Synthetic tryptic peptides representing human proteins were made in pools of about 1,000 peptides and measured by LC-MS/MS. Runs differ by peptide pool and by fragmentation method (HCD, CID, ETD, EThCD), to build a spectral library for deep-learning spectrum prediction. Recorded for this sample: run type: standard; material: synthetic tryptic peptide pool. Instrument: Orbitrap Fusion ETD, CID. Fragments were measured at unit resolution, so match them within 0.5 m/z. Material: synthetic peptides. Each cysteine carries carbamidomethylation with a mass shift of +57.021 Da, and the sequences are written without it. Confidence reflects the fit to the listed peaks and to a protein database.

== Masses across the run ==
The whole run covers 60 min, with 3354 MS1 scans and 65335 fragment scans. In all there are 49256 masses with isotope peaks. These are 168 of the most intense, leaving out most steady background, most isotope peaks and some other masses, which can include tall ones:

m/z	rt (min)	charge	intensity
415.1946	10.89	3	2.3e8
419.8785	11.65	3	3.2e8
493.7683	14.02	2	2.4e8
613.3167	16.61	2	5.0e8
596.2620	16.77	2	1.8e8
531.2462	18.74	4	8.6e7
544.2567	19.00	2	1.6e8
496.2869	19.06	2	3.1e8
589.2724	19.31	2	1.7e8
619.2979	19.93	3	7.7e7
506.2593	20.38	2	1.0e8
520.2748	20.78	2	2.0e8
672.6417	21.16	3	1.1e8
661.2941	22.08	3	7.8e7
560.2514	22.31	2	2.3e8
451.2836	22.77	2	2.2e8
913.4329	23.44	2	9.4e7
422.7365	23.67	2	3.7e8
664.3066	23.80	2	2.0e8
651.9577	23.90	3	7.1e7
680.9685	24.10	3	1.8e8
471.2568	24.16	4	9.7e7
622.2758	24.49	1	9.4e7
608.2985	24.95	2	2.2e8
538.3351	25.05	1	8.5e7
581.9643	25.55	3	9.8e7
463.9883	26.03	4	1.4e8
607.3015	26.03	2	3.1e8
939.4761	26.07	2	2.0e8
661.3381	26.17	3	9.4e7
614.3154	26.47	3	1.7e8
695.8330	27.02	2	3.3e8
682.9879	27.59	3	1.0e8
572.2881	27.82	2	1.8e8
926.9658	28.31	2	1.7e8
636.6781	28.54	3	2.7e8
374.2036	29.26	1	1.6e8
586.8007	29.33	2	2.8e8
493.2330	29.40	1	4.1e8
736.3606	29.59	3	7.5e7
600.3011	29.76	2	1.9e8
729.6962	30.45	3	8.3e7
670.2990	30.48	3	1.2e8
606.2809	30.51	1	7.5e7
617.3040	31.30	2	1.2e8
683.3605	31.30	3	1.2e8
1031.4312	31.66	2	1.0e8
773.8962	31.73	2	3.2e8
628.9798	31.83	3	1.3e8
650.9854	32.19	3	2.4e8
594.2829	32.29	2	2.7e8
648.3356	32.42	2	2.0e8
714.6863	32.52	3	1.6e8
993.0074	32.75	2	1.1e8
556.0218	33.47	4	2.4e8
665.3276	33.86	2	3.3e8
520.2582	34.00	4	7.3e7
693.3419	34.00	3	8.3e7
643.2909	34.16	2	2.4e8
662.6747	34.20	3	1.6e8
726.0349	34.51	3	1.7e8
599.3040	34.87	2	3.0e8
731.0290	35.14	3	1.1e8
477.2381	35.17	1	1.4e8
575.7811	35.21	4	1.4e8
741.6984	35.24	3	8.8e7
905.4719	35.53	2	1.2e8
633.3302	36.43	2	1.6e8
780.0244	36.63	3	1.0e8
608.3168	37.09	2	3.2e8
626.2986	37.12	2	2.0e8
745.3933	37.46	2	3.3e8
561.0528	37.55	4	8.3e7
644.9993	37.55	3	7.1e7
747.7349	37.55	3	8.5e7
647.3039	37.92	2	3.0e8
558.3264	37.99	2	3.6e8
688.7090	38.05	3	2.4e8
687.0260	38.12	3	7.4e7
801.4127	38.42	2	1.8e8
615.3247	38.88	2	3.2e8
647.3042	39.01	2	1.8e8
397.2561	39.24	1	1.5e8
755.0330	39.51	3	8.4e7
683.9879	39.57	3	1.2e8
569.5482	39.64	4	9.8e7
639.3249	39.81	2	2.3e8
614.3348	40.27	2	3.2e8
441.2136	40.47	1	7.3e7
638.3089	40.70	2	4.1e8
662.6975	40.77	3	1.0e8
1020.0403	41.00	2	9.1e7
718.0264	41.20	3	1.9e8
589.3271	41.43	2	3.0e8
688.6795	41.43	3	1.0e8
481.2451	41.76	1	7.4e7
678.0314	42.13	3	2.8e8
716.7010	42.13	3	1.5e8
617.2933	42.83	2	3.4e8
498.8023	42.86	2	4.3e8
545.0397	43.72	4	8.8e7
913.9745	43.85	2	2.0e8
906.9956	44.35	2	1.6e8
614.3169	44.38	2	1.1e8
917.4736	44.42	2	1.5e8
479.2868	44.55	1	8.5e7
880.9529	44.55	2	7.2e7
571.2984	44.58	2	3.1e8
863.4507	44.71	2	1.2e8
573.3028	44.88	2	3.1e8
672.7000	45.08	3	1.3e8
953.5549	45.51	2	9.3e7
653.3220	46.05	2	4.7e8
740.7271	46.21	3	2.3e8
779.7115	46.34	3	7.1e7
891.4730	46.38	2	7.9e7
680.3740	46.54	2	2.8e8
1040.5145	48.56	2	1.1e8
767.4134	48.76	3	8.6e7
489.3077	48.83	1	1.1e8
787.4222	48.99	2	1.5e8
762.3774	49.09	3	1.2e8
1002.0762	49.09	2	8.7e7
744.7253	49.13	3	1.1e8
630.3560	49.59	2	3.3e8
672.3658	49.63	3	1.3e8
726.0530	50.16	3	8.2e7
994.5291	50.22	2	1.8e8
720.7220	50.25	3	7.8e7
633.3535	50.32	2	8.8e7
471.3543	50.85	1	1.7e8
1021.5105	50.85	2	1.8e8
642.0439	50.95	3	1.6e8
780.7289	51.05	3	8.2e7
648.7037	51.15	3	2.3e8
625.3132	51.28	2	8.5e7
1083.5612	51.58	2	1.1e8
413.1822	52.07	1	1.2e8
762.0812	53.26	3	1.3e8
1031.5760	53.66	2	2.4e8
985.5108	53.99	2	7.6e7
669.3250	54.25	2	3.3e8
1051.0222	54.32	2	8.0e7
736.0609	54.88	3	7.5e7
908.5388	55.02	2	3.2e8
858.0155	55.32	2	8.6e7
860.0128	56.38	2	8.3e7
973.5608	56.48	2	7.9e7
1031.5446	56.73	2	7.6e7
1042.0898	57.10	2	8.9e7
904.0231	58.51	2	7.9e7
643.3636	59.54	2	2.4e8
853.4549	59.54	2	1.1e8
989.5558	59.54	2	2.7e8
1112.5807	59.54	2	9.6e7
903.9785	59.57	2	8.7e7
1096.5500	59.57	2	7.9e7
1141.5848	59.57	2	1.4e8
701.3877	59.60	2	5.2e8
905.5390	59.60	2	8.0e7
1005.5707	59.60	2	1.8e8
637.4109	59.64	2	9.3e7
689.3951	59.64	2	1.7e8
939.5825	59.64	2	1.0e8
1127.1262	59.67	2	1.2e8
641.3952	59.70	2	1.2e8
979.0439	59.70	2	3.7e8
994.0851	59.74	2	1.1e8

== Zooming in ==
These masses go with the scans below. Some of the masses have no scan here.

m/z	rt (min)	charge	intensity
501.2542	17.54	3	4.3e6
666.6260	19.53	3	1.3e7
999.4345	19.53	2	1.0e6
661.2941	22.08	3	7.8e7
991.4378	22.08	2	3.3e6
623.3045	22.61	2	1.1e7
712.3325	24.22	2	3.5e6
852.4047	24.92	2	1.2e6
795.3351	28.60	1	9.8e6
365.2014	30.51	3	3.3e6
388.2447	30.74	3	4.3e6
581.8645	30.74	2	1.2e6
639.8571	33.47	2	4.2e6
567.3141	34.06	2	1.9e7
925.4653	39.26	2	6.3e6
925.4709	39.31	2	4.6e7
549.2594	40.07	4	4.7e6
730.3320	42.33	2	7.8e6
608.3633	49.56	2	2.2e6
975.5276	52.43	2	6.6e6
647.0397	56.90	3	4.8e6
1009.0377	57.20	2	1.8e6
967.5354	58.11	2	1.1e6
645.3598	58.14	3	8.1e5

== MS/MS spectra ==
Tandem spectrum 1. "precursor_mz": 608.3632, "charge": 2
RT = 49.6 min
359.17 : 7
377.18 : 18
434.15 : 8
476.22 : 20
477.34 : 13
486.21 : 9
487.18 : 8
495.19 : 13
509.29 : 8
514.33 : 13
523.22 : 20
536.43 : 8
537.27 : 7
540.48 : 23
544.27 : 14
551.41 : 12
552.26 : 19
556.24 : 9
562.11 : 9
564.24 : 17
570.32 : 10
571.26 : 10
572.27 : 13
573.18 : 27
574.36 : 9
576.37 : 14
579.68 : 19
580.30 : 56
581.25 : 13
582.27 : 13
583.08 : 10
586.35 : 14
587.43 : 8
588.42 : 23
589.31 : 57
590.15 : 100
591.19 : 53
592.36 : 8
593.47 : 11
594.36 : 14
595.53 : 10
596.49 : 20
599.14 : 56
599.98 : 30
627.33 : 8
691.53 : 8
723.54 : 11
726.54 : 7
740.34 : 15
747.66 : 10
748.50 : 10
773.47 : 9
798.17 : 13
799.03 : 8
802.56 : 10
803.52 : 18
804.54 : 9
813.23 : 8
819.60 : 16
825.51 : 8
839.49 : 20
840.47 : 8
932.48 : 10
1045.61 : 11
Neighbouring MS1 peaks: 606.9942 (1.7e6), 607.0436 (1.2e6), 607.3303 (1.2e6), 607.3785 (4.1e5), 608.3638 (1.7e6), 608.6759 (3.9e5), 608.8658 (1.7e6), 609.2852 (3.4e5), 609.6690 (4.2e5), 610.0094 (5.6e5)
Matches:
1. GILETILVETK - 99%
Peak identities: 589.31 -> y5, 580.30 -> y10++, 599.14 -> parent-H2O++, 839.49 -> b8, 476.22 -> y4, 803.52 -> y7, 377.18 -> y3, 740.34 -> b7, 572.27 -> y5-NH3, 514.33 -> b5, 1045.61 -> y9, 932.48 -> y8, 804.54 -> y7 13C, 840.47 -> b8 13C, 627.33 -> b6, 359.17 -> y3-H2O

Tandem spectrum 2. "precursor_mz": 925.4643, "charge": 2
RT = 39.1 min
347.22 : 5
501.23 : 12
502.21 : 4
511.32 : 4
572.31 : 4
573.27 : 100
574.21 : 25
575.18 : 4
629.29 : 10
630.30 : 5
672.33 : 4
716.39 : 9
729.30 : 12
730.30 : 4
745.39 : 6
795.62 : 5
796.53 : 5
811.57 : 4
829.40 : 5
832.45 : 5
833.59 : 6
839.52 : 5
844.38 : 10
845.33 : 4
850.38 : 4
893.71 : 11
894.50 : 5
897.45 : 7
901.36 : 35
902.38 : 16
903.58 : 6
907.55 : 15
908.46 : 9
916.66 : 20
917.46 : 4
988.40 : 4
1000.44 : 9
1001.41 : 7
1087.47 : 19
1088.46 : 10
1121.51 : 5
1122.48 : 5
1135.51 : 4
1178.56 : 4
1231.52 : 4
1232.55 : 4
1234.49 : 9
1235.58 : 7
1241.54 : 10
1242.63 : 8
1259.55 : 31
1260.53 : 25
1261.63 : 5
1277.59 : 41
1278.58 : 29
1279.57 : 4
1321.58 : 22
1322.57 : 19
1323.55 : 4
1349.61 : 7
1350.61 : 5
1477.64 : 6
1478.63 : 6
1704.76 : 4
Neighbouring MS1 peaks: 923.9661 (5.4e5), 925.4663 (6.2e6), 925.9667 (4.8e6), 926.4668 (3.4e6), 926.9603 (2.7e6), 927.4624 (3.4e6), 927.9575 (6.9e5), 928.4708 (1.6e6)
Matches:
1. ATSIGVSFSVGDGVPEAEK - 99%
Peak identities: 573.27 -> y5, 1277.59 -> b14, 901.36 -> y9, 1259.55 -> b14-H2O, 1278.58 -> b14 13C, 1260.53 -> b14-H2O 13C, 574.21 -> y5 13C, 1321.58 -> y13, 916.66 -> parent-H2O++, 1087.47 -> y11, 1322.57 -> y13 13C, 902.38 -> y9 13C, 501.23 -> a6, 729.30 -> y7, 844.38 -> y8, 1088.46 -> y11 13C, 1000.44 -> y10, 1234.49 -> y12, 1001.41 -> y10 13C, 1235.58 -> y12 13C, 745.39 -> b8-H2O, 1478.63 -> y15 13C, 1477.64 -> y15, 1121.51 -> b12, 839.52 -> y17++, 347.22 -> y3, 832.45 -> b9-H2O, 1122.48 -> b12 13C, 988.40 -> b11-H2O, 850.38 -> b9, 672.33 -> y6, 1178.56 -> b13, 511.32 -> b6-H2O, 845.33 -> y8 13C, 730.30 -> y7 13C

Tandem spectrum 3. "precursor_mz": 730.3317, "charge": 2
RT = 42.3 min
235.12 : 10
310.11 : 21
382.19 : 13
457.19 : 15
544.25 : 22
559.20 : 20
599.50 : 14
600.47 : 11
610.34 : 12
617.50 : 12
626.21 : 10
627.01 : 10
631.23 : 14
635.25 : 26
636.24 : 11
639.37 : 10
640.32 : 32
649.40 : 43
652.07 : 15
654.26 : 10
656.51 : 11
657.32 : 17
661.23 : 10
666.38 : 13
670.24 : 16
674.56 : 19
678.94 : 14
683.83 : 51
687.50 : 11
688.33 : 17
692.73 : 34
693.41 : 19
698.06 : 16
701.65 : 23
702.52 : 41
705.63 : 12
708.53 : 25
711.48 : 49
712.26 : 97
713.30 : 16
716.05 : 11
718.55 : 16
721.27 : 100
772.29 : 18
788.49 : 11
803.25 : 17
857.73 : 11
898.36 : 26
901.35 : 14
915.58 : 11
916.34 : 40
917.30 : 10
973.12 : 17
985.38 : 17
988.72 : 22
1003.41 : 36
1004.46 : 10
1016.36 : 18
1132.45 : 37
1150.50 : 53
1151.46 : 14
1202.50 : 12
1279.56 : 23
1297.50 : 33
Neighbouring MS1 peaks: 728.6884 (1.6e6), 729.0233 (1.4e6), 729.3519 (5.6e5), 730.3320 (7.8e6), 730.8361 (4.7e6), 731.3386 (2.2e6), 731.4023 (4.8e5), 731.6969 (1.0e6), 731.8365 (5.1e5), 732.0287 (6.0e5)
Matches:
1. EKSVDEDLSFFSG - 99%
Peak identities: 721.27 -> parent-H2O++, 1150.50 -> b10, 649.40 -> b11++, 916.34 -> b8, 1132.45 -> b10-H2O, 1003.41 -> b9, 692.73 -> b12++, 1297.50 -> b11, 898.36 -> b8-H2O, 1279.56 -> b11-H2O, 544.25 -> y5, 310.11 -> y3, 559.20 -> b5, 772.29 -> y7, 1016.36 -> y9, 657.32 -> y6, 985.38 -> b9-H2O, 803.25 -> b7, 688.33 -> b6, 670.24 -> b6-H2O, 457.19 -> y4, 1151.46 -> b10 13C, 901.35 -> y8, 1202.50 -> y11, 1004.46 -> b9 13C, 917.30 -> b8 13C

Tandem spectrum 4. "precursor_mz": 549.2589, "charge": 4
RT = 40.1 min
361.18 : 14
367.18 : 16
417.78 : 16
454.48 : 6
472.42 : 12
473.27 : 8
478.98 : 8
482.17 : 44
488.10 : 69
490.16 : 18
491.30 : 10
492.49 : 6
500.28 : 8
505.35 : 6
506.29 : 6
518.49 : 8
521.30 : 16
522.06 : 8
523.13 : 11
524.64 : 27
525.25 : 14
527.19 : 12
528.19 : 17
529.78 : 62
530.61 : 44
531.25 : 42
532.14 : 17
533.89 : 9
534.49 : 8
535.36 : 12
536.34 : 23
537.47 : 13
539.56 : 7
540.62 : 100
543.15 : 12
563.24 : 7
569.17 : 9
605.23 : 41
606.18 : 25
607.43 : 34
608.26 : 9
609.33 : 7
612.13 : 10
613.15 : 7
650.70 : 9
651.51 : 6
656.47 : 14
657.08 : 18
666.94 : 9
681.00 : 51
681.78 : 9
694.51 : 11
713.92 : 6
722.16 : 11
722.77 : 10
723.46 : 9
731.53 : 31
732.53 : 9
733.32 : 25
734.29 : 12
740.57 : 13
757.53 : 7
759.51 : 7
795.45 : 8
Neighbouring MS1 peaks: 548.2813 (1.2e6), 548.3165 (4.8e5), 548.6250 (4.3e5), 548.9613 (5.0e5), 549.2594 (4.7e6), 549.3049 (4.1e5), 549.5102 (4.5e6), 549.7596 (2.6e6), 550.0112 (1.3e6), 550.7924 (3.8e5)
Matches:
1. AHMAFRDVAVDFTQDEWR - 90%
Peak identities: 488.10 -> b13+++, 681.00 -> b12++, 605.23 -> y4, 607.43 -> b11++, 731.53 -> b13++, 733.32 -> y5, 490.16 -> y3, 361.18 -> y2, 734.29 -> y5 13C, 795.45 -> b14++, 500.28 -> b9++

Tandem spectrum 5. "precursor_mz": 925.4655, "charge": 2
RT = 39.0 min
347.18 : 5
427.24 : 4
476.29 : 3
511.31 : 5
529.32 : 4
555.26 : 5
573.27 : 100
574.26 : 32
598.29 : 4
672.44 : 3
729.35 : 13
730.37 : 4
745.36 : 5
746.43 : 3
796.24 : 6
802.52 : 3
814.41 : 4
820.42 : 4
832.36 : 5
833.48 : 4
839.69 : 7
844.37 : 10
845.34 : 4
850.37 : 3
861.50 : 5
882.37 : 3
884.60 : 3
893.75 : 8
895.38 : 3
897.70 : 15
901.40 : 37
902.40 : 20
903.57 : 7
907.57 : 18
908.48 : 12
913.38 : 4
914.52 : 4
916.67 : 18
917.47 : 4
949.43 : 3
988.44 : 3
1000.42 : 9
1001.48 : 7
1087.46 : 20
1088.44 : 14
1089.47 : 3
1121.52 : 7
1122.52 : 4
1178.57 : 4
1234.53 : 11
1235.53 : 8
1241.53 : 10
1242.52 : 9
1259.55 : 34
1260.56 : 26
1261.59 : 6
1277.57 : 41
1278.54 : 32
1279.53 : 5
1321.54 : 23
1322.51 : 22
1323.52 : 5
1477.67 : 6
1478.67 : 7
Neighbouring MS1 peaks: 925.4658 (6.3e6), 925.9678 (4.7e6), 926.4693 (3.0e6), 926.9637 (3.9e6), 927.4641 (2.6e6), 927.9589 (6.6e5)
The same precursor as scan 2 and at about the same time. The peaks in common include scan 2's y7, y8, y9, y10, y11, y12, y13 and y15.
Matches:
1. ATSIGVSFSVGDGVPEAEK - 99%
Peak identities: 573.27 -> y5, 1277.57 -> b14, 901.40 -> y9, 1259.55 -> b14-H2O, 1278.54 -> b14 13C, 574.26 -> y5 13C, 1260.56 -> b14-H2O 13C, 1321.54 -> y13, 1322.51 -> y13 13C, 1087.46 -> y11, 902.40 -> y9 13C, 916.67 -> parent-H2O++, 1088.44 -> y11 13C, 729.35 -> y7, 1234.53 -> y12, 844.37 -> y8, 1000.42 -> y10, 1235.53 -> y12 13C, 1121.52 -> b12, 1001.48 -> y10 13C, 1477.67 -> y15, 347.18 -> y3, 832.36 -> b9-H2O, 745.36 -> b8-H2O, 511.31 -> b6-H2O, 555.26 -> y5-H2O, 598.29 -> b7-H2O, 730.37 -> y7 13C, 1122.52 -> b12 13C, 529.32 -> b6, 1178.57 -> b13, 845.34 -> y8 13C, 850.37 -> b9, 988.44 -> b11-H2O, 949.43 -> b10, 672.44 -> y6, 476.29 -> y4

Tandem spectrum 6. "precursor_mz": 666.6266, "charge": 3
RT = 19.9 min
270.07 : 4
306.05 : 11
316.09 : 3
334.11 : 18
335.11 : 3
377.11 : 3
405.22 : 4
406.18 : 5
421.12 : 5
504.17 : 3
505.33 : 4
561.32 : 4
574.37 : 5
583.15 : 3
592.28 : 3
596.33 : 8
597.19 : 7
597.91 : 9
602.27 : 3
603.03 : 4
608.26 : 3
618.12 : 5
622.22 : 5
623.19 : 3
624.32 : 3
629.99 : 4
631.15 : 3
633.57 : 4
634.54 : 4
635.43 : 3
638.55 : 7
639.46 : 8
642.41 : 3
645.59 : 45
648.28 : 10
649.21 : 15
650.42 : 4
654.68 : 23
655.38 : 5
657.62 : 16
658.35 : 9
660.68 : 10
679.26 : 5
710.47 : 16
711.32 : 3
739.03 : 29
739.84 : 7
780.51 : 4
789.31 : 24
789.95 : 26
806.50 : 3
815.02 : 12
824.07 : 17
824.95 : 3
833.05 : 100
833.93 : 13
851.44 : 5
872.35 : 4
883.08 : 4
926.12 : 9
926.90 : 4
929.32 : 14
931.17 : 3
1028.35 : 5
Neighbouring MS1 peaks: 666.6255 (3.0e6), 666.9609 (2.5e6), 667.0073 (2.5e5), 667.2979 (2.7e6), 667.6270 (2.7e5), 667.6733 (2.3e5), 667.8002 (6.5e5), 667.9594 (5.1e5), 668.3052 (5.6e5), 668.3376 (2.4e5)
Matches:
1. M[Oxidation]WSTGPEARDGDSSVSSGR - 99%
Peak identities: 833.05 -> y17++, 739.03 -> y15++, 789.31 -> y16++, 334.11 -> b2, 824.07 -> y17-H2O++, 710.47 -> y14++, 306.05 -> a2, 648.28 -> a6, 658.35 -> b6-H2O, 926.12 -> y18++, 679.26 -> y7, 406.18 -> y4, 421.12 -> b3, 851.44 -> y9, 505.33 -> y5, 592.28 -> y6, 504.17 -> b4-H2O, 316.09 -> b2-H2O

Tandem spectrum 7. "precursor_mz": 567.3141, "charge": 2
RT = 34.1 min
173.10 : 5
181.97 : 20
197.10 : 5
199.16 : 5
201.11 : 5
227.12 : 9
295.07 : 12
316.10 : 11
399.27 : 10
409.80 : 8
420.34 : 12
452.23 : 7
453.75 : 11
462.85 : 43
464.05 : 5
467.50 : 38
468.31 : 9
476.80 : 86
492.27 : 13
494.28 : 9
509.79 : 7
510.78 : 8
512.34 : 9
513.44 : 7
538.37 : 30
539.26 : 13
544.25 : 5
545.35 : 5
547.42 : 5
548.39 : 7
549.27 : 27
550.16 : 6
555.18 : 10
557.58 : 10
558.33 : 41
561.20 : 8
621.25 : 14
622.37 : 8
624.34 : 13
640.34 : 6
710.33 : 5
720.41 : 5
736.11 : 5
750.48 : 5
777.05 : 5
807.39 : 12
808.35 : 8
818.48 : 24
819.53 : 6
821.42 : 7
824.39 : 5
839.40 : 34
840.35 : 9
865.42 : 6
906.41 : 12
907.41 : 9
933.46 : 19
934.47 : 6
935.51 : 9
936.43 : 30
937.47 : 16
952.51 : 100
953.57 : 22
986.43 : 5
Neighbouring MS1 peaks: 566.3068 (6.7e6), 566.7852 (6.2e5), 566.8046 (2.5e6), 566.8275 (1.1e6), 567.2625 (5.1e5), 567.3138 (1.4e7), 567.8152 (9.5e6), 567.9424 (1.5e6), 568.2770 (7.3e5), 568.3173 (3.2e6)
Matches:
1. SLDPVQKALY - 99%
Peak identities: 952.51 -> b9, 476.80 -> b9++, 558.33 -> parent-H2O++, 467.50 -> y8++, 839.40 -> b8, 818.48 -> y7, 953.57 -> b9 13C, 181.97 -> y1, 933.46 -> y8, 295.07 -> y2, 420.34 -> b8++, 316.10 -> b3, 840.35 -> b8 13C, 512.34 -> b5, 494.28 -> y4, 935.51 -> b9-NH3, 409.80 -> y7++, 821.42 -> b8-H2O, 819.53 -> y7 13C, 640.34 -> b6, 201.11 -> b2, 173.10 -> a2, 750.48 -> b7-H2O

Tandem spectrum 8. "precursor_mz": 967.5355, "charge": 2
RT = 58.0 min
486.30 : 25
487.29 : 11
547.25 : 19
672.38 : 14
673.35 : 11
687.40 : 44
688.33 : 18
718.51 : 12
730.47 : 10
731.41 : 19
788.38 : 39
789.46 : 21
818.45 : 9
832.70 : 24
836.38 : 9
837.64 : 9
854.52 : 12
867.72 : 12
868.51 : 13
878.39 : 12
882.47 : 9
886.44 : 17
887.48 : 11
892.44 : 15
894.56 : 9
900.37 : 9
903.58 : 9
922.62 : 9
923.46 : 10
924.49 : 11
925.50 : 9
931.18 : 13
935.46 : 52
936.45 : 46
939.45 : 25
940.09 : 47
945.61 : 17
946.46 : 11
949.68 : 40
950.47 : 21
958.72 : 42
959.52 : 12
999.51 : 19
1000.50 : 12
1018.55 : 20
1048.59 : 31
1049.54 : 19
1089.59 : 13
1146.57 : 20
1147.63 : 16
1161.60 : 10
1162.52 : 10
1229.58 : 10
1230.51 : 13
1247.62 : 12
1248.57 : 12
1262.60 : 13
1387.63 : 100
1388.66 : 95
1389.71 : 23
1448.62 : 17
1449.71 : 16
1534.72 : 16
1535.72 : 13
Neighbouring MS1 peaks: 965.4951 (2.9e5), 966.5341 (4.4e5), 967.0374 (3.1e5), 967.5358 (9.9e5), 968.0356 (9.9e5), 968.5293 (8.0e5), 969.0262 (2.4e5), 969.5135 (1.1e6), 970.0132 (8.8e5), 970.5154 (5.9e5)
Matches:
1. ISAQFPELLFTPMQAIK - 90%
Peak identities: 1387.63 -> y12, 1388.66 -> y12 13C, 935.46 -> y8, 687.40 -> y6, 958.72 -> parent-H2O++, 788.38 -> y7, 1048.59 -> y9, 789.46 -> y7 13C, 1146.57 -> b10, 547.25 -> b5, 999.51 -> b9, 1049.54 -> y9 13C, 688.33 -> y6 13C, 886.44 -> b8, 1147.63 -> b10 13C, 1534.72 -> y13, 1230.51 -> b11-NH3, 868.51 -> b8-H2O, 1535.72 -> y13 13C, 867.72 -> y15++, 1247.62 -> b11, 1000.50 -> b9 13C, 887.48 -> b8 13C, 1229.58 -> b11-H2O, 1161.60 -> y10

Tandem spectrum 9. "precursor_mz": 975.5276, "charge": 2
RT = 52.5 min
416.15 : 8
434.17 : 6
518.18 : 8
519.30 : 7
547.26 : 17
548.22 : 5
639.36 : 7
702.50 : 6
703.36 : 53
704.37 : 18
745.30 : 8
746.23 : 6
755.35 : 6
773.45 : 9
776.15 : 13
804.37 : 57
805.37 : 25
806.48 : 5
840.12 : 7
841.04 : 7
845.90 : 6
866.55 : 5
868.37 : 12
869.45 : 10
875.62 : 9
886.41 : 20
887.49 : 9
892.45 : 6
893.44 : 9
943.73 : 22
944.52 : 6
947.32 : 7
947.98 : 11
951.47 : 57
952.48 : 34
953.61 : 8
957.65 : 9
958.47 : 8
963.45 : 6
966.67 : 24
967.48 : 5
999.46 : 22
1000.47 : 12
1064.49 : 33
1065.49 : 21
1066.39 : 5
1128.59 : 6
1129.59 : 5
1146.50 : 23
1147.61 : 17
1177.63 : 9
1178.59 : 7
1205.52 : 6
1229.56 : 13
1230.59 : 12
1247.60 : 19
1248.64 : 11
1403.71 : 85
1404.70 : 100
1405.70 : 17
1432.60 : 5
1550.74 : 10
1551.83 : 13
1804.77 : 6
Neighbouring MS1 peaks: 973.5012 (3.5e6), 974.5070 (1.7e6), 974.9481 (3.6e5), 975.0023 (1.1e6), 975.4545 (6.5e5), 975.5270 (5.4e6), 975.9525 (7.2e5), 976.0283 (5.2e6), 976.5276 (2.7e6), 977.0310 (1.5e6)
Relative to scan 8, the neutral mass is about 15.98 Da heavier. The peaks in common include scan 8's b5, b8, b9, b10 and b11. Shifted by that mass: that scan's y6 to 703.36, y7 to 804.37, y8 to 951.47, y9 to 1064.49, y10 to 1177.63.
Matches:
1. ISAQFPELLFTPM[Oxidation]QAIK - 99%
Peak identities: 1403.71 -> y12, 804.37 -> y7, 951.47 -> y8, 703.36 -> y6, 952.48 -> y8 13C, 1064.49 -> y9, 805.37 -> y7 13C, 966.67 -> parent-H2O++, 1146.50 -> b10, 999.46 -> b9, 1065.49 -> y9 13C, 886.41 -> b8, 1247.60 -> b11, 704.37 -> y6 13C, 547.26 -> b5, 1147.61 -> b10 13C, 1229.56 -> b11-H2O, 776.15 -> y13++, 1000.47 -> b9 13C, 868.37 -> b8-H2O, 1248.64 -> b11 13C, 1550.74 -> y13, 887.49 -> b8 13C, 773.45 -> b7, 875.62 -> y15++, 1177.63 -> y10, 745.30 -> a7, 840.12 -> y14++, 1178.59 -> y10 13C, 755.35 -> b7-H2O, 1128.59 -> b10-H2O, 702.50 -> y12++, 548.22 -> b5 13C, 866.55 -> y15-H2O++

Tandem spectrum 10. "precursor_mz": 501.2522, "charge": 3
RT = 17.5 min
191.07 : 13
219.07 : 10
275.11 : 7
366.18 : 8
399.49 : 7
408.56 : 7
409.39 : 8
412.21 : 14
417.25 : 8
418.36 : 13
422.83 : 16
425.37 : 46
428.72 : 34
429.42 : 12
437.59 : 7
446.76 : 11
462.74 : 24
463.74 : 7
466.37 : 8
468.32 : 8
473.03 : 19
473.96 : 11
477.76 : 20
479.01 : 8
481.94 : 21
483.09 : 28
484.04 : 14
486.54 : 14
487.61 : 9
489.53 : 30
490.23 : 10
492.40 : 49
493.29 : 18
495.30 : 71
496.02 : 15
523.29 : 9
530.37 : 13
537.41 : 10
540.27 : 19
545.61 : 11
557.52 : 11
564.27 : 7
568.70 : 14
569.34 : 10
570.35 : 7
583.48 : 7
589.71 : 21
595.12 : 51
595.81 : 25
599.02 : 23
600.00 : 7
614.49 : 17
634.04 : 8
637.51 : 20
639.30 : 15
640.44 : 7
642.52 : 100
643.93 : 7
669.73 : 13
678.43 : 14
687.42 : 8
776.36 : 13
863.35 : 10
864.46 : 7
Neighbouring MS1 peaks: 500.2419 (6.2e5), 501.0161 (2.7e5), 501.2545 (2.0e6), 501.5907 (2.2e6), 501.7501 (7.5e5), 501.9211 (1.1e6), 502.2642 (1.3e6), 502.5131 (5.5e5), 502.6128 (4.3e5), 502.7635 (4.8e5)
Matches:
1. AFSHGSYLVQHQK - 90%
Peak identities: 642.52 -> y11++, 495.30 -> parent-H2O+++, 428.72 -> y11+++, 599.02 -> y10++, 481.94 -> b9++, 477.76 -> y12+++, 540.27 -> y4, 614.49 -> b11++, 639.30 -> y5, 678.43 -> b12++, 412.21 -> y3, 530.37 -> y9++, 191.07 -> a2, 219.07 -> b2, 863.35 -> b8, 523.29 -> y4-NH3, 640.44 -> y5 13C, 275.11 -> y2

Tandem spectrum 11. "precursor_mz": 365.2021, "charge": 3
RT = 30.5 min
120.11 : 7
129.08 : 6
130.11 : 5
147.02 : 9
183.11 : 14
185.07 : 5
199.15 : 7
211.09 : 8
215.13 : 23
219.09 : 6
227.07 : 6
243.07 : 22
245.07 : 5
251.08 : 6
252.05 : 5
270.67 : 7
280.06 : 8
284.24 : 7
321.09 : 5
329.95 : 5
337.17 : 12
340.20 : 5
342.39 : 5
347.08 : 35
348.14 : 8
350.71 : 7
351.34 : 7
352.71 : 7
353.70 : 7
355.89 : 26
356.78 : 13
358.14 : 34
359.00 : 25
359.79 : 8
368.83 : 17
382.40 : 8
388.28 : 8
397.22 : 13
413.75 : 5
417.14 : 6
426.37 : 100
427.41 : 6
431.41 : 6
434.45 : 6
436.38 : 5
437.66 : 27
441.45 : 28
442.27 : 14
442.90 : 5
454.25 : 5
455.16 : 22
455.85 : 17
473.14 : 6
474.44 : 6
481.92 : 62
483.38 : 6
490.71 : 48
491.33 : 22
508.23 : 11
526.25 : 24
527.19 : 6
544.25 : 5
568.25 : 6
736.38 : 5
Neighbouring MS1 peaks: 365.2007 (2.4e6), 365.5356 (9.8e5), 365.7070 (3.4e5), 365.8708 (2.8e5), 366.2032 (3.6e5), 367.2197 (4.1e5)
Matches:
1. LEDPLELHK - 99%
Peak identities: 426.37 -> y7++, 481.92 -> y8-H2O++, 490.71 -> y8++, 358.14 -> b3, 526.25 -> y4, 215.13 -> a2, 243.07 -> b2, 455.16 -> b4, 368.83 -> y6++, 397.22 -> y3, 508.23 -> y4-H2O, 147.02 -> y1, 129.08 -> y1-H2O, 568.25 -> b5, 527.19 -> y4 13C, 736.38 -> y6

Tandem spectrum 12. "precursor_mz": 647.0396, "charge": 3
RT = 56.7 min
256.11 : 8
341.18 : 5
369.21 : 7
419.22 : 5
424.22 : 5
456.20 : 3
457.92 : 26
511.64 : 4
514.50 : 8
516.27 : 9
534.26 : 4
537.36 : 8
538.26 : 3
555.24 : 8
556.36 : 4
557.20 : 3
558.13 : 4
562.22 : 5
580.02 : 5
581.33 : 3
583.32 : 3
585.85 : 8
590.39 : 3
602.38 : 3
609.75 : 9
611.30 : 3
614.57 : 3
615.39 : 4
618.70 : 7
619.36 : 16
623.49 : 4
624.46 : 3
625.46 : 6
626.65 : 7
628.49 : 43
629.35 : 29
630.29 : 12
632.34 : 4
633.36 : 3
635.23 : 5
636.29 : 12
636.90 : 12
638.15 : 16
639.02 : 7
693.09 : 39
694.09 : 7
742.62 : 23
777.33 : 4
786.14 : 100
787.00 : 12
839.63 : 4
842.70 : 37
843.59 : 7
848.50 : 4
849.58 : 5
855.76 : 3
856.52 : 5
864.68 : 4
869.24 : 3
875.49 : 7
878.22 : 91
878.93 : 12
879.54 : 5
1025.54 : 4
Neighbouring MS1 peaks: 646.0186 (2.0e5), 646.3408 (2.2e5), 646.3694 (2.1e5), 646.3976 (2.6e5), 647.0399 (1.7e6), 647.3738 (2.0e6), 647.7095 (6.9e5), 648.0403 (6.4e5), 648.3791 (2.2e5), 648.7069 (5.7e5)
Matches:
1. ALAISVLDELPRELFPR - 99%
Peak identities: 786.14 -> y13++, 878.22 -> y15++, 693.09 -> y11++, 842.70 -> y14++, 457.92 -> y7++, 742.62 -> y12++, 636.29 -> y10++, 555.24 -> b6, 256.11 -> b3, 514.50 -> y8++, 585.85 -> y15+++, 537.36 -> b6-H2O, 369.21 -> b4, 419.22 -> y3, 556.36 -> b6 13C, 1025.54 -> b10, 456.20 -> b5, 538.26 -> b6-H2O 13C

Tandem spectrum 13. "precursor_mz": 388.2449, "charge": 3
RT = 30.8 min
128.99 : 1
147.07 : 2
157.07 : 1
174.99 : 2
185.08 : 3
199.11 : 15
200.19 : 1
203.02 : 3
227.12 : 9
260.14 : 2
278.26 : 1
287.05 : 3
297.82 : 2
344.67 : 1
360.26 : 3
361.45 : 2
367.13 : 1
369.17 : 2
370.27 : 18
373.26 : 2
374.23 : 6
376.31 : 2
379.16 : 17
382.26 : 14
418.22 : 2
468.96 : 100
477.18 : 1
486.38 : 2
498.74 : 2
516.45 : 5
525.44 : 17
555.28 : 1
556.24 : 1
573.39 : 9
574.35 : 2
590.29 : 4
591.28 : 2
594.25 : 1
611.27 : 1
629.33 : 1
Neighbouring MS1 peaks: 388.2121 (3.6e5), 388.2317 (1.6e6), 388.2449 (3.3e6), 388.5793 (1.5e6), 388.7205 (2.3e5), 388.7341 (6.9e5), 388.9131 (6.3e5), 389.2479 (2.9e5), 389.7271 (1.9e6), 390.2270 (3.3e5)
Matches:
1. IITLKYGNLK - 99%
Peak identities: 468.96 -> y8++, 525.44 -> y9++, 199.11 -> a2, 382.26 -> parent-H2O+++, 227.12 -> b2, 374.23 -> y3, 516.45 -> y9-H2O++

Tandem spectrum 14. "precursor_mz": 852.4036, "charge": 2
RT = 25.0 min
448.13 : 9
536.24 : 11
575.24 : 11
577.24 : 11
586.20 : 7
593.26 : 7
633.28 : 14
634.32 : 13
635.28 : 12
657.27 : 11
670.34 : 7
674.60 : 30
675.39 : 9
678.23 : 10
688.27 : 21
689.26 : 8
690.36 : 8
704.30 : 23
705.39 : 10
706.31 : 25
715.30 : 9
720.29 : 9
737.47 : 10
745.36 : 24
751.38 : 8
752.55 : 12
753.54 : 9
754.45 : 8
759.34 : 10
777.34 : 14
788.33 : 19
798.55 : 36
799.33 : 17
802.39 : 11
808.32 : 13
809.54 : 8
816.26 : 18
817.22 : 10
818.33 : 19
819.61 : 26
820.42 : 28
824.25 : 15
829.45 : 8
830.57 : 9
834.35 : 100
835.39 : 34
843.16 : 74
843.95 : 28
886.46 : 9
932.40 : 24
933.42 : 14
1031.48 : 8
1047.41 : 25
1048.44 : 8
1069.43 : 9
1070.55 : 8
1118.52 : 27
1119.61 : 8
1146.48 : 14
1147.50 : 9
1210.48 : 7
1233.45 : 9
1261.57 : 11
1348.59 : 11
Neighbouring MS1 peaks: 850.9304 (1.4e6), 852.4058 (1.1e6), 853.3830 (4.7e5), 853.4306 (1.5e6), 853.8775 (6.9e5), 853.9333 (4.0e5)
Matches:
1. LSQEQSVNQLEEDGK - 90%
Peak identities: 843.16 -> parent-H2O++, 1118.52 -> y10, 932.40 -> y8, 688.27 -> y12++, 818.33 -> y7, 933.42 -> y8 13C, 752.55 -> y13++, 577.24 -> y5, 886.46 -> b8, 448.13 -> y4, 690.36 -> y6, 1031.48 -> y9, 1119.61 -> y10 13C, 586.20 -> b5

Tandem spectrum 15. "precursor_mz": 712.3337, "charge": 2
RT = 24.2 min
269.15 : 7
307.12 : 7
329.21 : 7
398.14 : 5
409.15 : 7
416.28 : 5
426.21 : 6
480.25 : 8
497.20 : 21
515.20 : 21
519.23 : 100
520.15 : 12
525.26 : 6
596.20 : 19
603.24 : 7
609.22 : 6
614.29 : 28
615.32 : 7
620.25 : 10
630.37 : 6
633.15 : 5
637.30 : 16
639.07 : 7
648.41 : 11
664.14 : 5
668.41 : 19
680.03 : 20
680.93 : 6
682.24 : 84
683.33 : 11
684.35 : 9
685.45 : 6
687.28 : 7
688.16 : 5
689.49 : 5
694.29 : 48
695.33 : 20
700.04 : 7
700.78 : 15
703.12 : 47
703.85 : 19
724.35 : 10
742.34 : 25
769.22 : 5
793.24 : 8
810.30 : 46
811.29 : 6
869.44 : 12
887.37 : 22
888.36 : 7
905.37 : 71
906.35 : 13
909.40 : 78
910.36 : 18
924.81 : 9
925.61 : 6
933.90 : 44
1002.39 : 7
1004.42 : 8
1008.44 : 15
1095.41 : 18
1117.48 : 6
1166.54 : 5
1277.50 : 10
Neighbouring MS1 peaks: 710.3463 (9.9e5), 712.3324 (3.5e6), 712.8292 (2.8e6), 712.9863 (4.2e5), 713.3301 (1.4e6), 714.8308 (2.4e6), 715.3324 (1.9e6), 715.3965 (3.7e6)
Matches:
1. QEASVVQYPDCK - 99%
Peak identities: 519.23 -> y4, 682.24 -> y5, 909.40 -> y7, 905.37 -> b8, 703.12 -> parent-H2O++, 810.30 -> y6, 614.29 -> b6, 742.34 -> b7, 887.37 -> b8-H2O, 515.20 -> b5, 497.20 -> b5-H2O, 596.20 -> b6-H2O, 1095.41 -> y9, 910.36 -> y7 13C, 1008.44 -> y8, 906.35 -> b8 13C, 520.15 -> y4 13C, 648.41 -> y11++, 683.33 -> y5 13C, 1277.50 -> b11, 724.35 -> b7-H2O, 793.24 -> y6-NH3, 1002.39 -> b9, 615.32 -> b6 13C, 307.12 -> y2, 329.21 -> b3, 811.29 -> y6 13C, 1117.48 -> b10, 416.28 -> b4, 1166.54 -> y10, 398.14 -> b4-H2O

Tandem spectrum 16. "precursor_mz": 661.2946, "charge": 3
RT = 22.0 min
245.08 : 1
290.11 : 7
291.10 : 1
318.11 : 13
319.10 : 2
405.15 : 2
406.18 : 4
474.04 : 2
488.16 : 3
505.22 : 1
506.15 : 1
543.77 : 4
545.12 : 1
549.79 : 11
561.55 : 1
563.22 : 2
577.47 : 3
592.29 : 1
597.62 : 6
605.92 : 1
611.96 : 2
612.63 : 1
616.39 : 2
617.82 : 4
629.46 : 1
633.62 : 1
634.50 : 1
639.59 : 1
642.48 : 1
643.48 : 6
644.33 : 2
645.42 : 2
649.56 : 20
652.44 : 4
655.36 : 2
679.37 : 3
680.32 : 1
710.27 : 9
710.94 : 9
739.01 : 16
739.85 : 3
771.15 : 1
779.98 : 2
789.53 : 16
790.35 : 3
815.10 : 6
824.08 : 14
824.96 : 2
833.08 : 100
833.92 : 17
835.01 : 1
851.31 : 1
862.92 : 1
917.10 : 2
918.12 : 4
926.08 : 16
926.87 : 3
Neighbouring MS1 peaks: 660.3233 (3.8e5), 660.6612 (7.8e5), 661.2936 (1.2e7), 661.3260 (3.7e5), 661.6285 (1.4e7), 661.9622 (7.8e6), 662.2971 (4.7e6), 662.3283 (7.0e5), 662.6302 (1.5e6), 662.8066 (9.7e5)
Relative to scan 6, this peptide measures about 16.00 Da lighter. Shared peaks include that scan's y4, y7, y14++, y15++, y17++ and y18++. Moved by the same mass: scan 6's b2 to 318.11, b3 to 405.15.
Matches:
1. MWSTGPEARDGDSSVSSGR - 99%
Peak identities: 833.08 -> y17++, 739.01 -> y15++, 789.53 -> y16++ or b7, 926.08 -> y18++, 824.08 -> y17-H2O++ or b16-NH3++, 318.11 -> b2, 549.79 -> y17-H2O+++, 710.27 -> y14++, 290.11 -> a2, 597.62 -> y12++, 652.44 -> b12++, 617.82 -> y18+++, 406.18 -> y4, 679.37 -> y7, 917.10 -> y18-H2O++, 405.15 -> b3, 680.32 -> y7 13C

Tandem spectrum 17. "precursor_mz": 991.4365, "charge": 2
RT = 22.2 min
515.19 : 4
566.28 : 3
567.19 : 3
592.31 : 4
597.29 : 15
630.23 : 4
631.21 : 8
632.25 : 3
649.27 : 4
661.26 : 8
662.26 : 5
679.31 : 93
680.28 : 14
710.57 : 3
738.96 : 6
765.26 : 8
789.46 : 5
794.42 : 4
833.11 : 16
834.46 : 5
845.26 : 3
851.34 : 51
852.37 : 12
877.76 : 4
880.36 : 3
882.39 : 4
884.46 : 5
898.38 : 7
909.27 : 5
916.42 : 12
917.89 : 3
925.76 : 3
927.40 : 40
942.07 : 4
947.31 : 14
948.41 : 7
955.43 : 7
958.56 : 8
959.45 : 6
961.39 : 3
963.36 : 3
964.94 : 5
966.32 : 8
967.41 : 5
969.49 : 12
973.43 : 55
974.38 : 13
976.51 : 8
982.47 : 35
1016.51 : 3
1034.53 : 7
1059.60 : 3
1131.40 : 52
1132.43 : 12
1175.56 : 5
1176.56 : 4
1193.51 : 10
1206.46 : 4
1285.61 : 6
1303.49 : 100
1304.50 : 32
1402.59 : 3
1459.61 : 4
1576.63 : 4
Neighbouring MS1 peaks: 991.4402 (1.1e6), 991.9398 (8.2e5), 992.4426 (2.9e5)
Same neutral mass as scan 16, in a different charge state and at about the same time. The peaks in common include scan 16's y7, y12++, y15++ and y17++.
Matches:
1. MWSTGPEARDGDSSVSSGR - 99%
Peak identities: 1303.49 -> b12, 679.31 -> y7, 1131.40 -> b10, 851.34 -> y9, 982.47 -> parent-H2O++, 1304.50 -> b12 13C, 833.11 -> y17++, 597.29 -> y12++, 680.28 -> y7 13C, 1132.43 -> b10 13C, 852.37 -> y9 13C, 1193.51 -> y12, 661.26 -> y7-H2O, 966.32 -> y10, 738.96 -> y15++, 1285.61 -> b12-H2O, 967.41 -> y10 13C, 1175.56 -> y12-H2O, 1576.63 -> b15, 592.31 -> y6, 794.42 -> y8, 1016.51 -> b9, 1402.59 -> y14-NH3

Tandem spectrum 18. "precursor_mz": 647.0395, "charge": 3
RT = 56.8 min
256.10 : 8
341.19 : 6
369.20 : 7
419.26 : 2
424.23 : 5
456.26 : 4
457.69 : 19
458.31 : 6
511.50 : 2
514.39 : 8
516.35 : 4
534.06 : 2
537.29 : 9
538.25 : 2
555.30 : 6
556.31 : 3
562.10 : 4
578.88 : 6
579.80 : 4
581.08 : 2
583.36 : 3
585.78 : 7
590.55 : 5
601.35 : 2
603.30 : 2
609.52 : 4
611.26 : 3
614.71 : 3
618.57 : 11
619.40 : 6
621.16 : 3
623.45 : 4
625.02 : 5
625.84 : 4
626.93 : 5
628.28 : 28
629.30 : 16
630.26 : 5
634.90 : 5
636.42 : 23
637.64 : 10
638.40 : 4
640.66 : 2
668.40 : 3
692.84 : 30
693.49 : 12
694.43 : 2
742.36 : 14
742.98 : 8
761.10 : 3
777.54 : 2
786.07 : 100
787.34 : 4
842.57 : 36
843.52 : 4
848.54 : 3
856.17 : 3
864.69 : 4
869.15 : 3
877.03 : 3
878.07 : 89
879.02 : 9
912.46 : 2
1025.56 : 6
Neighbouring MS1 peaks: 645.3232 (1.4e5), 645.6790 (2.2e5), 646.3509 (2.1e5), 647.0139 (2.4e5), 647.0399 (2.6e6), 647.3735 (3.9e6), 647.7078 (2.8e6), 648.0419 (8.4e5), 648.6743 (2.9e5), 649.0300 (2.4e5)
The same precursor as scan 12 and at about the same time. Recurring here: scan 12's y7++, y8++, y10++, y11++, y12++, y13++, y14++ and y15++.
Matches:
1. ALAISVLDELPRELFPR - 99%
Peak identities: 786.07 -> y13++, 878.07 -> y15++, 842.57 -> y14++, 692.84 -> y11++, 636.42 -> y10++, 457.69 -> y7++, 742.36 -> y12++, 537.29 -> b6-H2O, 256.10 -> b3, 514.39 -> y8++, 369.20 -> b4, 555.30 -> b6, 578.88 -> y9++, 1025.56 -> b10, 456.26 -> b5, 668.40 -> b7, 761.10 -> b14++, 538.25 -> b6-H2O 13C, 419.26 -> y3, 912.46 -> b9

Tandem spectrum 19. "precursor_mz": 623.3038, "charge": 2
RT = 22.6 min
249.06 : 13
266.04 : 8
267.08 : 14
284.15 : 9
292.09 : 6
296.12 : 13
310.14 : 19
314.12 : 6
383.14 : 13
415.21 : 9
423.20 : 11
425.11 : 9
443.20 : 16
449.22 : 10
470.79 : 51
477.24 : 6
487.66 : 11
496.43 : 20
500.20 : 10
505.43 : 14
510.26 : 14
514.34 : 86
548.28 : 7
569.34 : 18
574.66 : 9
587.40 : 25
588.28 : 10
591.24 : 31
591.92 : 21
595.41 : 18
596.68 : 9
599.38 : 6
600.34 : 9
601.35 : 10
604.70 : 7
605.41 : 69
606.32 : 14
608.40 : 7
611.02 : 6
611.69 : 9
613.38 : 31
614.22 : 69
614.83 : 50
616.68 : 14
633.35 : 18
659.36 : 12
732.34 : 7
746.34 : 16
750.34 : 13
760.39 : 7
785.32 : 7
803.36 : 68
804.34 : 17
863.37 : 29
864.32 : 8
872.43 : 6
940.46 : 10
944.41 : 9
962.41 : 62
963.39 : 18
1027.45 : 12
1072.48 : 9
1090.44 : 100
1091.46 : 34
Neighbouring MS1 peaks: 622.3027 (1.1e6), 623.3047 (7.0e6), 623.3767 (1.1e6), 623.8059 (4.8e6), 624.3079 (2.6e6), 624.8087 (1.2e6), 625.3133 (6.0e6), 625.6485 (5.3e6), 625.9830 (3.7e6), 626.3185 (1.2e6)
Relative to scan 10, the neutral mass is about 256.14 Da lighter. The peaks in common include that scan's b8. Shifted by that mass, divided by the ion's charge: scan 10's y4 to 284.15 (y2 here), y5 to 383.14 (y3 here), y10++ to 470.79 (y8++ here), y11++ to 514.34 (y9++ here).
Matches:
1. AFSHGSYLVQH - 99%
Peak identities: 1090.44 -> b10, 514.34 -> y9++, 614.22 -> parent-H2O++, 803.36 -> y7, 962.41 -> b9, 470.79 -> y8++, 1091.46 -> b10 13C, 863.37 -> b8, 963.39 -> b9 13C, 804.34 -> y7 13C, 443.20 -> b4, 746.34 -> y6, 267.08 -> y2-NH3, 750.34 -> b7, 383.14 -> y3, 659.36 -> y5, 1027.45 -> y9, 940.46 -> y8, 500.20 -> b5, 425.11 -> b4-H2O, 1072.48 -> b10-H2O, 284.15 -> y2, 415.21 -> a4, 944.41 -> b9-H2O, 864.32 -> b8 13C, 266.04 -> y2-H2O, 785.32 -> y7-H2O, 732.34 -> b7-H2O

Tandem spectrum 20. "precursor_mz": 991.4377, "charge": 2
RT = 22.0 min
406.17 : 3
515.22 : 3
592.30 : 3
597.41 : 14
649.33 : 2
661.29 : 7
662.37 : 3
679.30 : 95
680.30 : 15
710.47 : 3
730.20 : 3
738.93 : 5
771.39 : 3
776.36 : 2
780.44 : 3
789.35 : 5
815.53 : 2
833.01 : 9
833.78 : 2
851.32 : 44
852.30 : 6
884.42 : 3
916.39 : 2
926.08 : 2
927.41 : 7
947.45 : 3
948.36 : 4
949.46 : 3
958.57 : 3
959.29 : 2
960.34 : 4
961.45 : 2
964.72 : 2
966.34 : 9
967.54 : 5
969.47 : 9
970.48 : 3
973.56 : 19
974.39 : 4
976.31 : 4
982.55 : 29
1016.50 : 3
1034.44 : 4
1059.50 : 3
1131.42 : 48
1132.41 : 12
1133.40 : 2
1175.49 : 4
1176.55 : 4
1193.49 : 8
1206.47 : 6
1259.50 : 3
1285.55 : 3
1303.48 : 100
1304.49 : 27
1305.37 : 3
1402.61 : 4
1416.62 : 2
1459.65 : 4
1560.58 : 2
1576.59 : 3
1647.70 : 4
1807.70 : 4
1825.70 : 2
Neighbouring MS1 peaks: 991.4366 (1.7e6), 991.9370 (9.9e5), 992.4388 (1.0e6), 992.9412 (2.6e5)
Same neutral mass as scan 16, at another charge and at about the same time. Shared peaks include that scan's y4, y7, y12++, y14++, y15++ and y17++.
Matches:
1. MWSTGPEARDGDSSVSSGR - 99%
Peak identities: 1303.48 -> b12, 679.30 -> y7, 1131.42 -> b10, 851.32 -> y9, 982.55 -> parent-H2O++, 680.30 -> y7 13C, 597.41 -> y12++, 1132.41 -> b10 13C, 966.34 -> y10, 833.01 -> y17++, 1193.49 -> y12, 661.29 -> y7-H2O, 852.30 -> y9 13C, 967.54 -> y10 13C, 738.93 -> y15++, 948.36 -> y10-H2O, 1402.61 -> y14-NH3, 1176.55 -> y12-NH3, 1175.49 -> y12-H2O, 1807.70 -> b18, 1647.70 -> y17-NH3, 406.17 -> y4, 1576.59 -> b15, 592.30 -> y6, 771.39 -> b7-H2O, 1016.50 -> b9, 662.37 -> y7-H2O 13C, 949.46 -> y10-H2O 13C, 710.47 -> y14++, 1285.55 -> b12-H2O, 776.36 -> y8-H2O, 1560.58 -> y16-NH3

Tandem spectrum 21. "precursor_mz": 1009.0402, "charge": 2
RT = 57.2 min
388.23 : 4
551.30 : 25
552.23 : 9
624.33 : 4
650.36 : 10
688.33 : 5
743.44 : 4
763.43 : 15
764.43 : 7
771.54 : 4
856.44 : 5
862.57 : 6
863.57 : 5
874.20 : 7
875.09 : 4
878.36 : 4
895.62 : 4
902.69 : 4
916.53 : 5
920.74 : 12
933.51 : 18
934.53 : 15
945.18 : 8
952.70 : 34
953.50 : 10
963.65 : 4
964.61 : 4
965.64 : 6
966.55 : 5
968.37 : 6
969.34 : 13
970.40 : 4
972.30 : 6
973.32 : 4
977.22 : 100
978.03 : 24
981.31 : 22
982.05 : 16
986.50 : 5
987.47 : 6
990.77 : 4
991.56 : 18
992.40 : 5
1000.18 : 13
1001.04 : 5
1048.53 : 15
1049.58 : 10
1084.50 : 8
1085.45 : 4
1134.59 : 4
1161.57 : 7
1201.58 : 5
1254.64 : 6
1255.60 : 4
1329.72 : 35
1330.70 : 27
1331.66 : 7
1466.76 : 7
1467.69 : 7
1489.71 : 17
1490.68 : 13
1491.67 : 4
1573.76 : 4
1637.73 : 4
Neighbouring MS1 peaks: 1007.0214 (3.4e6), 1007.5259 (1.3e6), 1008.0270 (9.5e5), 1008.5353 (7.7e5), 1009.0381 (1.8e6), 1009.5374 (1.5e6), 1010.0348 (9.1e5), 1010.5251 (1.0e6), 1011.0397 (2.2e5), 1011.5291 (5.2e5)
Matches:
1. LPGLM[Oxidation]CPAIDAVLVYVNR - 98%
Peak identities: 1329.72 -> y12, 952.70 -> y17++, 1330.70 -> y12 13C, 551.30 -> y4, 933.51 -> y8, 1489.71 -> y13, 1048.53 -> y9, 763.43 -> y6, 1000.18 -> parent-H2O++, 1490.68 -> y13 13C, 969.34 -> b9, 650.36 -> y5, 1049.58 -> y9 13C, 552.23 -> y4 13C, 1084.50 -> b10, 764.43 -> y6 13C, 1466.76 -> b14, 1467.69 -> b14 13C, 1161.57 -> y10, 1254.64 -> b12, 862.57 -> y7, 856.44 -> b8, 688.33 -> b6, 916.53 -> y8-NH3, 388.23 -> y3, 1085.45 -> b10 13C, 970.40 -> b9 13C, 1255.60 -> b12 13C

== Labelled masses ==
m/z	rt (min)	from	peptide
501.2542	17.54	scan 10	AFSHGSYLVQHQK
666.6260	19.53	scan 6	M[Oxidation]WSTGPEARDGDSSVSSGR
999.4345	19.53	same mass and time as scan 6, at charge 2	M[Oxidation]WSTGPEARDGDSSVSSGR
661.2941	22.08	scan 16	MWSTGPEARDGDSSVSSGR
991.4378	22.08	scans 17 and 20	MWSTGPEARDGDSSVSSGR
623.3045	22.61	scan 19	AFSHGSYLVQH
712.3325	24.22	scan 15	QEASVVQYPDCK
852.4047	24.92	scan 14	LSQEQSVNQLEEDGK
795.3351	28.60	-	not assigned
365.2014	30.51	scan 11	LEDPLELHK
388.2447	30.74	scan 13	IITLKYGNLK
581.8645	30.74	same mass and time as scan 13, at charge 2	IITLKYGNLK
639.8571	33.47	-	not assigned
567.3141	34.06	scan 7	SLDPVQKALY
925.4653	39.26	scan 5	ATSIGVSFSVGDGVPEAEK
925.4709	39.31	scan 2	ATSIGVSFSVGDGVPEAEK
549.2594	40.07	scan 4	AHMAFRDVAVDFTQDEWR
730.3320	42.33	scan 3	EKSVDEDLSFFSG
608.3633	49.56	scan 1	GILETILVETK
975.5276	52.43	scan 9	ISAQFPELLFTPM[Oxidation]QAIK
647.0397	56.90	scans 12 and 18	ALAISVLDELPRELFPR
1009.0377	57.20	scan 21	LPGLM[Oxidation]CPAIDAVLVYVNR
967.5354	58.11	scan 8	ISAQFPELLFTPMQAIK
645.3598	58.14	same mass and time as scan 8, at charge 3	ISAQFPELLFTPMQAIK